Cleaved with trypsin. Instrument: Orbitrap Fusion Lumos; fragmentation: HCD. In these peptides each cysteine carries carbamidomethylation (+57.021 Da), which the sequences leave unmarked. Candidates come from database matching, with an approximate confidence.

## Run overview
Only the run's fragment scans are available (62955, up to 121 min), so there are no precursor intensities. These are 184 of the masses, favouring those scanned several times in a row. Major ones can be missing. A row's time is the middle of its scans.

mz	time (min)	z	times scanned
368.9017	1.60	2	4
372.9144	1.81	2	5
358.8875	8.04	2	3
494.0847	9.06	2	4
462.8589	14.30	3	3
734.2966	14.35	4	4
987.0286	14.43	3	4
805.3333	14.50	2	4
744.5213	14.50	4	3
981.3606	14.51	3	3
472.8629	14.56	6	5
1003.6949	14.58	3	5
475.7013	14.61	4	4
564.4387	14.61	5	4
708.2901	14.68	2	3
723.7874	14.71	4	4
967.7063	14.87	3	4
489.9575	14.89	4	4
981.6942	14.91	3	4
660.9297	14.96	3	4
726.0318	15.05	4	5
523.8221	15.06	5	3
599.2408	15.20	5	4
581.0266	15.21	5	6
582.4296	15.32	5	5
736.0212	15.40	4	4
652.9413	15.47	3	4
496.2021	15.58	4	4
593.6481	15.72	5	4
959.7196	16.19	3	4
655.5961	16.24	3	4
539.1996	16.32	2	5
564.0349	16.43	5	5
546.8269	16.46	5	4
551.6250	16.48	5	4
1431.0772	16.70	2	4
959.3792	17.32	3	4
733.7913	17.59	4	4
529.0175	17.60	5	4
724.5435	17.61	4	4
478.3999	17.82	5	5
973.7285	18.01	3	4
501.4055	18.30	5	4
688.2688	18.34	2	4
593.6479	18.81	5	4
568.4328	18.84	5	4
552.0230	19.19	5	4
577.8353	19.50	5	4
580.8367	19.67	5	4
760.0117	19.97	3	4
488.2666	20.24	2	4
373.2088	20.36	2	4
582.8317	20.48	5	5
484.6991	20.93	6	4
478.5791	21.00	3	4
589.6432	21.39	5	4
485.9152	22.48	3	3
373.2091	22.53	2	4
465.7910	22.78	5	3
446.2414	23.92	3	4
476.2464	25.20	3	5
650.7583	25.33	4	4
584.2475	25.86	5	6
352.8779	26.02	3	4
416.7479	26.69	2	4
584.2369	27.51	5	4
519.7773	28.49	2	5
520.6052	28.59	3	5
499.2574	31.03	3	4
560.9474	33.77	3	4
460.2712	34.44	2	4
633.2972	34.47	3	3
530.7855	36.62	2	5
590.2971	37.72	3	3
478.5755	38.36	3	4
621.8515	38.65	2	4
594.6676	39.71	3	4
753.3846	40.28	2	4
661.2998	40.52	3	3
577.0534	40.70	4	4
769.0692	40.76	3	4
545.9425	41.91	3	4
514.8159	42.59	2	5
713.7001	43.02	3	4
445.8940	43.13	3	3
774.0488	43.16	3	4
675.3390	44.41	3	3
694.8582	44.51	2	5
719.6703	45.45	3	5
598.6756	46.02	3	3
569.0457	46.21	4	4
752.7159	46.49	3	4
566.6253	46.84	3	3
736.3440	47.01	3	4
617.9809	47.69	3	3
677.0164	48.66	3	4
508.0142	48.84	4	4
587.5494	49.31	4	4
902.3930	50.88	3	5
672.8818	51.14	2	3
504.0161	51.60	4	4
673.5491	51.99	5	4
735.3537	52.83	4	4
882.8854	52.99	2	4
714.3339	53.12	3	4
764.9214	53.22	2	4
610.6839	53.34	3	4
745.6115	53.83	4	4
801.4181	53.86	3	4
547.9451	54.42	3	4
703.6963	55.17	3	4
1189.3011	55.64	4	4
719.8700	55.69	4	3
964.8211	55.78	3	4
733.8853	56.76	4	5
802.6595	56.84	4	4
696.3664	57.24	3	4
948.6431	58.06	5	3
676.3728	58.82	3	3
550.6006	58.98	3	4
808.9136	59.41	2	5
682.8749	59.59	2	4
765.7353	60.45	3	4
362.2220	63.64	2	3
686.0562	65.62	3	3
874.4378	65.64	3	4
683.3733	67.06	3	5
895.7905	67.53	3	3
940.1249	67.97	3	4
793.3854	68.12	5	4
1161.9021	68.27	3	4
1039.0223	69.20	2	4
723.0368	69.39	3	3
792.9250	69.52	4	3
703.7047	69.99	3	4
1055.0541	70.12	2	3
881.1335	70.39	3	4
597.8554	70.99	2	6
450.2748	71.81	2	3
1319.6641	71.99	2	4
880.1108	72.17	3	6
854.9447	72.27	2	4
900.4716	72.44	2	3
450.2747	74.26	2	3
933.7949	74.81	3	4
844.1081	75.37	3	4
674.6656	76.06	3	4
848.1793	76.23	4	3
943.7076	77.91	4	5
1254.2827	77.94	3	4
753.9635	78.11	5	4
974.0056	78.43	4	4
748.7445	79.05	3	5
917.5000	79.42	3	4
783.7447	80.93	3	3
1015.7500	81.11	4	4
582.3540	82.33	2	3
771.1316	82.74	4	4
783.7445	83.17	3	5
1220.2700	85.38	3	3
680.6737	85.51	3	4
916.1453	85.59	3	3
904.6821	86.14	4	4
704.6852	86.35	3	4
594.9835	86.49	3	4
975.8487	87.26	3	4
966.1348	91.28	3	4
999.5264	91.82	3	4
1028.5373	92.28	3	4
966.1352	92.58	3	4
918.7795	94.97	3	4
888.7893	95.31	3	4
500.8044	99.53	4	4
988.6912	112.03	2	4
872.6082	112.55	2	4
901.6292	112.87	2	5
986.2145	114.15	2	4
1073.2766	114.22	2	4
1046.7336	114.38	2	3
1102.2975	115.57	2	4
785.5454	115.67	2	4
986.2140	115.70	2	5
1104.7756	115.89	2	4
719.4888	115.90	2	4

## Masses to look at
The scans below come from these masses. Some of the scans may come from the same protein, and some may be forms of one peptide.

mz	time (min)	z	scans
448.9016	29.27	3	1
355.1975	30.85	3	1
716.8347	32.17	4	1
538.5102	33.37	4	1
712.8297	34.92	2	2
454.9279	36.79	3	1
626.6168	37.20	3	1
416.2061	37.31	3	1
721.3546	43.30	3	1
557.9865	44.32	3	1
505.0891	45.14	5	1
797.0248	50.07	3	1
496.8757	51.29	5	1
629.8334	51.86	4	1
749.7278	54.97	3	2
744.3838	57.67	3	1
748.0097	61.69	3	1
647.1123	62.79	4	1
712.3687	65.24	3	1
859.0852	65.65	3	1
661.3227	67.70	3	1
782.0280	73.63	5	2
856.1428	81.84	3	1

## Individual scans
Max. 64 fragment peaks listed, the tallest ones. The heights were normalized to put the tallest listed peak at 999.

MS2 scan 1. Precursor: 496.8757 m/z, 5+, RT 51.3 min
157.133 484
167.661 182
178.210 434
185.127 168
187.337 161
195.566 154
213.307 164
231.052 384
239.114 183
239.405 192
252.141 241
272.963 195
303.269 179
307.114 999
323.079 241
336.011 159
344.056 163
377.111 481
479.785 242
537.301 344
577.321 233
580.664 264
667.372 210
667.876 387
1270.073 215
Putative peptide: ALEAVEQHGIVFIDEIDKVAKR [tentative, 60%]
Labelled peaks:
157.133 → a2
185.127 → b2
479.785 → y8++
537.301 → y9++
580.664 → y15+++
667.372 → y11++

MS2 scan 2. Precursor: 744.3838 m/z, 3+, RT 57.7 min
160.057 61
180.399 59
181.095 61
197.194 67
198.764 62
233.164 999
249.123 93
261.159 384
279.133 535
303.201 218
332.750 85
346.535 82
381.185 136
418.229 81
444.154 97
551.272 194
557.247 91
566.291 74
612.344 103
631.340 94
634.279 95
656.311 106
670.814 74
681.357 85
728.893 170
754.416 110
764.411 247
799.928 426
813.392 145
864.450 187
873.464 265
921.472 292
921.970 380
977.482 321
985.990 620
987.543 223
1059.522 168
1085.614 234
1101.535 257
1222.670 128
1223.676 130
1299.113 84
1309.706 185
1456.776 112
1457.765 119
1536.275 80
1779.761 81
Putative peptide: LFENEAAFSHVIELNVDGVK [confident, 99%]
Labelled peaks:
233.164 → a2
261.159 → b2
303.201 → y3
418.229 → y4
631.340 → y6
728.893 → y13++
764.411 → y14++
799.928 → y15++
864.450 → y16++
873.464 → y8
921.472 → y17++
921.970 → y17++ isotope
977.482 → y18-NH3++
985.990 → y18++
1059.522 → y19++
1085.614 → y10
1222.670 → y11
1223.676 → y11 isotope
1309.706 → y12
1456.776 → y13

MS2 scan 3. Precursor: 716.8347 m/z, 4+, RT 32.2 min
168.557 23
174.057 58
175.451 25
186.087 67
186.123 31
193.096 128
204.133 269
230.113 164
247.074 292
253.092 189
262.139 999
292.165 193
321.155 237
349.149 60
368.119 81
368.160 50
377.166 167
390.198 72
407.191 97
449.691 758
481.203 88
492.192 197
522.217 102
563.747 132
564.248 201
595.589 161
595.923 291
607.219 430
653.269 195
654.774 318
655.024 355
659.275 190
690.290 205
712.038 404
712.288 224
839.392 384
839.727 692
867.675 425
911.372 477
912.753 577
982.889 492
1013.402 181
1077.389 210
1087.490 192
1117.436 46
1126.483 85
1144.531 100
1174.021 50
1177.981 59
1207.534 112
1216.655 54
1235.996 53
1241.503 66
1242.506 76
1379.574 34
Putative peptide: GAGYTQITKIEADDGHWEGEGMKADGK [fairly confident, 90%]
Labelled peaks:
186.087 → b3
186.123 → y2-H2O
204.133 → y2
321.155 → a4
349.149 → b4
390.198 → y4
839.392 → y23+++
839.727 → y23+++ isotope
912.753 → y25+++
1087.490 → y20++
1174.021 → b22++
1207.534 → y11

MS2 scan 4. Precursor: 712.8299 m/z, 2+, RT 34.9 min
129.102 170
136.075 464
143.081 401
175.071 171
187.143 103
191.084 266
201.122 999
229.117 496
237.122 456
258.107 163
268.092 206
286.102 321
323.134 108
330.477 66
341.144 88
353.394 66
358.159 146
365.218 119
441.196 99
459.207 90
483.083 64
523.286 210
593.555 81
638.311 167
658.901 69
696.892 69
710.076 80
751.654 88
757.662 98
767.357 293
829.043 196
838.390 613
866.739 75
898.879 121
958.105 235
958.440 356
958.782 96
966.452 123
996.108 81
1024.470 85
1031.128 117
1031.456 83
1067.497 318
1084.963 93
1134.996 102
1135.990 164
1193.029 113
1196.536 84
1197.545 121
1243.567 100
Putative peptide: DLETQAEDGTFAK [confident, 99%]
Labelled peaks:
129.102 → y1-H2O
201.122 → a2
229.117 → b2
358.159 → b3
365.218 → y3
441.196 → b4-H2O
459.207 → b4
523.286 → y5
638.311 → y6
767.357 → y7
838.390 → y8
966.452 → y9
1067.497 → y10
1196.536 → y11
1197.545 → y11 isotope

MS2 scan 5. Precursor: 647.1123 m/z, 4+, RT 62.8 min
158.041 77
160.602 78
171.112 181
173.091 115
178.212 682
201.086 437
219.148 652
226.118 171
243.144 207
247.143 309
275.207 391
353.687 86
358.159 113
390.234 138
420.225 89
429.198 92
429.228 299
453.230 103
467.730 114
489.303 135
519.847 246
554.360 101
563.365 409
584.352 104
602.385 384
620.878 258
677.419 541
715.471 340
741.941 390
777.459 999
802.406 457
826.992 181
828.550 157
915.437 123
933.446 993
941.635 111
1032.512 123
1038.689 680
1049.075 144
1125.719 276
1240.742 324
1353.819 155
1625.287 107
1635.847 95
Putative peptide: FVNKPDTMVAELEGP(ox)LLLLVDKK [confident, 99%]
Labelled peaks:
171.112 → VA internal
173.091 → AE-CO internal
201.086 → AE internal
219.148 → a2
243.144 → NK internal
247.143 → b2
275.207 → y2
390.234 → y3
429.198 → ELEG internal
489.303 → y4
602.385 → y5
620.878 → y11++
677.419 → y12++
715.471 → y6
741.941 → y13++
777.459 → y14++
802.406 → b7
826.992 → y15++
828.550 → y7
915.437 → b8-H2O
933.446 → b8
941.635 → y8
1032.512 → b9
1240.742 → y11
1353.819 → y12

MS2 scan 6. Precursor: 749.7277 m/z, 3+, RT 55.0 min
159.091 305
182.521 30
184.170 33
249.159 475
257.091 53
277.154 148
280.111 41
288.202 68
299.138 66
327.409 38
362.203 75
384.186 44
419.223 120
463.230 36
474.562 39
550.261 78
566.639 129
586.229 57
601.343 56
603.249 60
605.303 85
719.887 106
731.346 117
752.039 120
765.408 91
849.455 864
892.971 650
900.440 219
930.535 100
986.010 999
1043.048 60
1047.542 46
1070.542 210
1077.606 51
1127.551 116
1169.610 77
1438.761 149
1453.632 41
Putative peptide: YLWSPAAQEIAANNYLR(me)PR [doubtful, 30%]
Labelled peaks:
159.091 → W immonium
249.159 → a2
277.154 → b2
463.230 → b3
550.261 → b4
601.343 → y10++
765.408 → y13++
849.455 → y15++
892.971 → y16++
986.010 → y17++

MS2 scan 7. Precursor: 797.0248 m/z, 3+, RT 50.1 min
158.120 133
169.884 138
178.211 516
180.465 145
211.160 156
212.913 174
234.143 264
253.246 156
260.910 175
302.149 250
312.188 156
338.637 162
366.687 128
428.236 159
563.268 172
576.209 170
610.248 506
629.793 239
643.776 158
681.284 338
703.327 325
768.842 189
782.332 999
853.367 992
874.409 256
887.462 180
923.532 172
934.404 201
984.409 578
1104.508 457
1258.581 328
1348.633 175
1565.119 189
Putative peptide: GLGATGHFTFDPGFMATASCESK [fairly confident, 90%]
Labelled peaks:
234.143 → y2
302.149 → PGF internal
610.248 → y5
629.793 → b13++
681.284 → y6
703.327 → b14++
768.842 → b15++
782.332 → y7
853.367 → y8
984.409 → y9
1104.508 → b11
1258.581 → b13

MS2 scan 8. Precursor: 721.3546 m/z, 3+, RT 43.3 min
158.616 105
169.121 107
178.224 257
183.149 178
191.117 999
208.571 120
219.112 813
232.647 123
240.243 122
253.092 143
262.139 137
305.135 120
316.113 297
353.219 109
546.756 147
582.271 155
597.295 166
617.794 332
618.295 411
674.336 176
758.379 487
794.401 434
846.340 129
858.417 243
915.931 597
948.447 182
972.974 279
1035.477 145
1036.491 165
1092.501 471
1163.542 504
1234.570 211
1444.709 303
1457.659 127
Putative peptide: AFLDEAAPLAAGSHVDSTGYR(me) [leaning, 70%]; or AFLDEAAPLAAGSHVD(me)STGYR [doubtful, 10%]
Labelled peaks (top candidate):
191.117 → a2
219.112 → b2
316.113 → DEA internal
353.219 → AAPL internal
546.756 → y10++
582.271 → y11++
597.295 → y5
617.794 → y12++
618.295 → y12++ isotope
674.336 → y13++
758.379 → y15++
858.417 → y17++
915.931 → y18++
948.447 → y8
1035.477 → y9
1092.501 → y10
1163.542 → y11
1234.570 → y12
1444.709 → y14

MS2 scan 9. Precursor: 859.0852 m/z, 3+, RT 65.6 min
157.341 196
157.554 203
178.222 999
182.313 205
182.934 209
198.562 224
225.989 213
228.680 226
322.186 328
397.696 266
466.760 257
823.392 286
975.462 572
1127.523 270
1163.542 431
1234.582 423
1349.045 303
Putative peptide: ENLNIQAESQTLASTTFQNYFR [tentative, 60%]
Labelled peaks:
322.186 → y2
823.392 → y14-H2O++
975.462 → y7
1127.523 → b10
1163.542 → y9
1234.582 → y10

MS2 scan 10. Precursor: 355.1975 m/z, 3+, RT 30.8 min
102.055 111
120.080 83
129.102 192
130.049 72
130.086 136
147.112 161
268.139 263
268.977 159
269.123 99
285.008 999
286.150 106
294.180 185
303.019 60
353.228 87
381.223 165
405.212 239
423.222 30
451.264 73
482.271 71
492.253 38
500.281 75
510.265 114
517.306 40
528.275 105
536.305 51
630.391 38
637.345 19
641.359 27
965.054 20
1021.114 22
Putative peptide: ERLELEFK [confident, 99%]
Labelled peaks:
102.055 → a1
120.080 → F immonium
129.102 → y1-H2O
130.086 → y1-NH3
147.112 → y1
268.139 → b2-H2O
269.123 → b2-NH3
286.150 → b2
294.180 → y2
381.223 → b3-H2O
405.212 → y3-H2O
423.222 → y3
500.281 → a4
510.265 → b4-H2O
528.275 → b4
536.305 → y4
641.359 → b5

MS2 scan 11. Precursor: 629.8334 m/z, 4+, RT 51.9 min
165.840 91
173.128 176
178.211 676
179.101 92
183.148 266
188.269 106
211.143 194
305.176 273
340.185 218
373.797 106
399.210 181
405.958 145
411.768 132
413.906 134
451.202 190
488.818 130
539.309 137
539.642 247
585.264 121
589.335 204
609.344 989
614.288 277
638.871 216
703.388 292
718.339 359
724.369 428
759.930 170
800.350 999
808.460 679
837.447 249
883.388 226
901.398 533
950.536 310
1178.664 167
Putative peptide: RTGPSDSEAPIEVGGLLLDPISHR [fairly confident, 90%]
Labelled peaks:
183.148 → PI-CO internal
211.143 → PI internal
305.176 → y5++
340.185 → PIE internal
399.210 → y3
451.202 → b9++
539.309 → y15+++
539.642 → y15+++ isotope
589.335 → y11++
609.344 → y5
614.288 → b6
638.871 → y12++
703.388 → y13++
718.339 → b15-H2O++
724.369 → y6
759.930 → y14++
808.460 → y15++
837.447 → y7
883.388 → b9-H2O
901.398 → b9
950.536 → y8

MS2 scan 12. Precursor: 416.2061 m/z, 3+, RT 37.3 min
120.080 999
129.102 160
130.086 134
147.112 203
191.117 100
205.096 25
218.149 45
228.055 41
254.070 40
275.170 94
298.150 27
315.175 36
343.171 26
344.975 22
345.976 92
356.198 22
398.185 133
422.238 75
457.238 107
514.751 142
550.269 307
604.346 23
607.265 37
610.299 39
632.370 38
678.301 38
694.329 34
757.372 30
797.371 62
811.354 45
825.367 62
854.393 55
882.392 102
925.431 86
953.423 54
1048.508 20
Putative peptide: FADRFGMFGAK [confident, 99%]
Labelled peaks:
120.080 → F immonium
129.102 → y1-H2O
130.086 → y1-NH3
147.112 → y1
191.117 → a2
205.096 → FG internal
218.149 → y2
275.170 → y3
343.171 → ADR internal
422.238 → y4
457.238 → y8++
514.751 → y9++
550.269 → y10++
610.299 → y6
694.329 → b6
757.372 → y7
797.371 → a7
825.367 → b7

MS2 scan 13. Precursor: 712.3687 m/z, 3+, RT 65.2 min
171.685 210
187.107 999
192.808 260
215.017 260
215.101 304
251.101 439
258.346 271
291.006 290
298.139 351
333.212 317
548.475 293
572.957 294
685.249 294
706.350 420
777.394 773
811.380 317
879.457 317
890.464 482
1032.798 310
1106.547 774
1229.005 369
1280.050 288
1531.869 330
Putative peptide: DVTIGETITVSELANQMSVK [fairly confident, 90%]
Labelled peaks:
187.107 → a2
215.101 → b2
298.139 → b3-H2O
333.212 → y3
706.350 → y6
777.394 → y7
890.464 → y8
1106.547 → y10

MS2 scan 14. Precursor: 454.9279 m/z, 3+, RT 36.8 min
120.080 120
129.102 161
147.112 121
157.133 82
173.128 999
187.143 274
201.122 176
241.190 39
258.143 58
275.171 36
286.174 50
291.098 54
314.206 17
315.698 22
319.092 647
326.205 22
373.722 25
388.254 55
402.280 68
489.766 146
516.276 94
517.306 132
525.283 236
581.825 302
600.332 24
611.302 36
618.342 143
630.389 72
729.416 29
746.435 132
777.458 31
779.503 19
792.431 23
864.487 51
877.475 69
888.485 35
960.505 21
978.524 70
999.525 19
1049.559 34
Putative peptide: LTVATDRQAIFK [leaning, 65%]
Labelled peaks:
120.080 → F immonium
129.102 → y1-H2O
147.112 → y1
187.143 → a2
314.206 → b3
489.766 → y8++
516.276 → y9-H2O++
525.283 → y9++
877.475 → y7
960.505 → y8-H2O
978.524 → y8
1049.559 → y9

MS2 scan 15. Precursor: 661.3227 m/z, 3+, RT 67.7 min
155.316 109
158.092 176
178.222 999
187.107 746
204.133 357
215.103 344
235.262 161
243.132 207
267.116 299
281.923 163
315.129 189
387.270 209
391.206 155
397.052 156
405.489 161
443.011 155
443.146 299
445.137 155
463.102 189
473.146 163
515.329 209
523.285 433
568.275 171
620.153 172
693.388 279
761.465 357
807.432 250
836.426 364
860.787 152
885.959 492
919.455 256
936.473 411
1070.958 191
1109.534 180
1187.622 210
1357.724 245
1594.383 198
Putative peptide: NAESMSLAEIENGIATFGK [fairly confident, 90%]
Labelled peaks:
158.092 → a2
187.107 → y2-NH3
204.133 → y2
315.129 → b3
523.285 → y5
693.388 → y7
807.432 → y8
919.455 → y9-NH3
936.473 → y9

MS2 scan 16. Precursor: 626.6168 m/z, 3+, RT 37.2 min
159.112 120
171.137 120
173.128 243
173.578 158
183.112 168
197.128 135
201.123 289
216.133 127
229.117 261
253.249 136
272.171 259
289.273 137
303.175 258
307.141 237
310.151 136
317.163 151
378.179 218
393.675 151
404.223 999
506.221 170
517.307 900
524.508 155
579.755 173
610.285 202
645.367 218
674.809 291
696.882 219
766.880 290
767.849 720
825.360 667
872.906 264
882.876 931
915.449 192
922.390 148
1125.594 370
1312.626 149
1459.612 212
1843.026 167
Putative peptide: LDDWELRDDVQN(deam)ACK [leaning, 80%]; or LDDWELRDDVQ(deam)NACK [doubtful, 20%]
Labelled peaks (top candidate):
201.123 → a2
229.117 → b2
307.141 → y2
378.179 → y3
579.755 → b9++
610.285 → y10++
674.809 → y11++
767.849 → y12++
825.360 → y13++
882.876 → y14++

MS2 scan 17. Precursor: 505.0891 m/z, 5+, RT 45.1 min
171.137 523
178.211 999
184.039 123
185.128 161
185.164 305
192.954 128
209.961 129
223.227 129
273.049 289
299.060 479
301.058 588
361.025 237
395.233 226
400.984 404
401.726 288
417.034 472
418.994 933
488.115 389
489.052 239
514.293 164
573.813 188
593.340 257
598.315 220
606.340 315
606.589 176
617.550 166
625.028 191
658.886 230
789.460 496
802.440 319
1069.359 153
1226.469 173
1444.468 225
Putative peptide: VIEHAVADLEKITGQKPVVTFAR [tentative, 60%]
Labelled peaks:
185.164 → a2
395.233 → y7++
593.340 → y5
658.886 → y12++
789.460 → y7

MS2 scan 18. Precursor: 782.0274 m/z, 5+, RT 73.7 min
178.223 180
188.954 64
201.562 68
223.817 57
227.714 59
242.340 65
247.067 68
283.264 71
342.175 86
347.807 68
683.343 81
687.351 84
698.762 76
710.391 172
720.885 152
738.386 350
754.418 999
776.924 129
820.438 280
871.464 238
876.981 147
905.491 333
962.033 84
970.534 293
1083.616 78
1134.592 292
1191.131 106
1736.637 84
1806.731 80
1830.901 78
Putative peptide: KAMLQDIAVLTGGQVISEEIGLSLETATLEHLGNAKR [fairly confident, 90%]
Labelled peaks:
342.175 → GGQV internal
687.351 → b6
754.418 → b15-H2O++
776.924 → y14++
820.438 → y15++
871.464 → b8
876.981 → y16++
905.491 → y17++
962.033 → y18++
970.534 → b9
1083.616 → b10
1134.592 → y21++
1191.131 → y22++

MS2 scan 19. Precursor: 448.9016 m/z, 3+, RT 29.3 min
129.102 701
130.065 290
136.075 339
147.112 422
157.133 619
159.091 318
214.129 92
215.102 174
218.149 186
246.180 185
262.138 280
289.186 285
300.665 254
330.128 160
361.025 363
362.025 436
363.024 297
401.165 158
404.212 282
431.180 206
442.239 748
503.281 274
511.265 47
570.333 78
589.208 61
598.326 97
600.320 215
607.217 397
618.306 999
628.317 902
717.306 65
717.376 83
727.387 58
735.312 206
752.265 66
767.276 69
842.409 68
Putative peptide: GRVEWVDVDAAK [confident, 99%]
Labelled peaks:
129.102 → y1-H2O
147.112 → y1
159.091 → W immonium
214.129 → b2
215.102 → VD internal
218.149 → y2
289.186 → y3
330.128 → DVD internal
401.165 → DVDA internal
404.212 → y4
442.239 → b4
503.281 → y5
600.320 → a5
618.306 → y6
628.317 → b5
717.376 → y7
727.387 → b6
842.409 → b7

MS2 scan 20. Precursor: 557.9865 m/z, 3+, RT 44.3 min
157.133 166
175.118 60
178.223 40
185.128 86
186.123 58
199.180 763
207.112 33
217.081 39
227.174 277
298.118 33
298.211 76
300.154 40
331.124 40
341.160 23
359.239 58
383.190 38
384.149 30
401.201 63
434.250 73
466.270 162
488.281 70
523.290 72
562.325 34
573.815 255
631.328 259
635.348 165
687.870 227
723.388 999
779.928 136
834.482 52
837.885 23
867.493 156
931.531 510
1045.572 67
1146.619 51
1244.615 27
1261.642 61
Putative peptide: IIAIDTNPAKFEIAR [leaning, 75%]
Labelled peaks:
157.133 → IA-CO internal
175.118 → y1
185.128 → IA internal
199.180 → a2
217.081 → DT internal
227.174 → b2
298.211 → b3
300.154 → AID internal
331.124 → DTN internal
359.239 → y3
401.201 → AIDT internal
466.270 → y8++
488.281 → y4
523.290 → y9++
573.815 → y10++
631.328 → y11++
635.348 → y5
687.870 → y12++
723.388 → y13++
779.928 → y14++
834.482 → y7
931.531 → y8
1045.572 → y9
1146.619 → y10
1244.615 → y11-NH3
1261.642 → y11

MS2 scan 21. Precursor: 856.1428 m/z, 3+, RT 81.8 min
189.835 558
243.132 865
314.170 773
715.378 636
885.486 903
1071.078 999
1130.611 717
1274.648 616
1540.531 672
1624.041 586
Putative peptide: IEALELQNLLEVAEATAIAAEARK [tentative, 60%]
Labelled peaks:
243.132 → b2
314.170 → b3
715.378 → y14++
885.486 → y17++
1130.611 → y11

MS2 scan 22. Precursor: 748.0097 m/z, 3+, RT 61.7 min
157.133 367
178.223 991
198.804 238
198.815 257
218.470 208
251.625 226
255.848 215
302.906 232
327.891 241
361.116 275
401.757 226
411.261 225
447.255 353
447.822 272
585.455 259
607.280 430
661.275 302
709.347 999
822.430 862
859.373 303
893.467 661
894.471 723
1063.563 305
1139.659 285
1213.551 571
Putative peptide: DGIYHCICCGLALFDAQTK [fairly confident, 90%]
Labelled peaks:
447.255 → y4
709.347 → y6
822.430 → y7
859.373 → b7
893.467 → y8
894.471 → y8 isotope
1063.563 → y10

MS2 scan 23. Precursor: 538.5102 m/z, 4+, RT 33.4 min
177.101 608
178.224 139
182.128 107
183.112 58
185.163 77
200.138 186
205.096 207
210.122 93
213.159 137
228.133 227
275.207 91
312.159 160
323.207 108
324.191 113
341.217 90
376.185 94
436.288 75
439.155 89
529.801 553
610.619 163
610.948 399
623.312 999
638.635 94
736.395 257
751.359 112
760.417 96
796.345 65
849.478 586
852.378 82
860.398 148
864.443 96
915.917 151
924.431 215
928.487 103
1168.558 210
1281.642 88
Putative peptide: GFVQDDAHIFCTEEQVKK [fairly confident, 90%]
Labelled peaks:
177.101 → a2
205.096 → b2
275.207 → y2
439.155 → DDAH internal
760.417 → y6
860.398 → y14++
915.917 → y15-NH3++
924.431 → y15++
1168.558 → y9
1281.642 → y10

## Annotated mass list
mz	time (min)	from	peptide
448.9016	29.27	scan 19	GRVEWVDVDAAK
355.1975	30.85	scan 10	ERLELEFK
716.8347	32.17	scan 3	GAGYTQITKIEADDGHWEGEGMKADGK
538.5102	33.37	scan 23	GFVQDDAHIFCTEEQVKK
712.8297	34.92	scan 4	DLETQAEDGTFAK
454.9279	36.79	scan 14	LTVATDRQAIFK (uncertain)
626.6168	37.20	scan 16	LDDWELRDDVQN(deam)ACK (site uncertain)
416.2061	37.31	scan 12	FADRFGMFGAK
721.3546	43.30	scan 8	AFLDEAAPLAAGSHVDSTGYR(me) (site uncertain)
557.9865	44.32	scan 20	IIAIDTNPAKFEIAR (uncertain)
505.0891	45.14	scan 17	VIEHAVADLEKITGQKPVVTFAR (uncertain)
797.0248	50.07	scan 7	GLGATGHFTFDPGFMATASCESK
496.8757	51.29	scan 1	ALEAVEQHGIVFIDEIDKVAKR (uncertain)
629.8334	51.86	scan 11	RTGPSDSEAPIEVGGLLLDPISHR
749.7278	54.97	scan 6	YLWSPAAQEIAANNYLR(me)PR (only a guess)
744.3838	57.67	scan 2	LFENEAAFSHVIELNVDGVK
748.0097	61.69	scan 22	DGIYHCICCGLALFDAQTK
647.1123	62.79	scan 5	FVNKPDTMVAELEGP(ox)LLLLVDKK
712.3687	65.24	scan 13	DVTIGETITVSELANQMSVK
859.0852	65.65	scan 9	ENLNIQAESQTLASTTFQNYFR (uncertain)
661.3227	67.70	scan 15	NAESMSLAEIENGIATFGK
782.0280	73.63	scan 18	KAMLQDIAVLTGGQVISEEIGLSLETATLEHLGNAKR
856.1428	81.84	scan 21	IEALELQNLLEVAEATAIAAEARK (uncertain)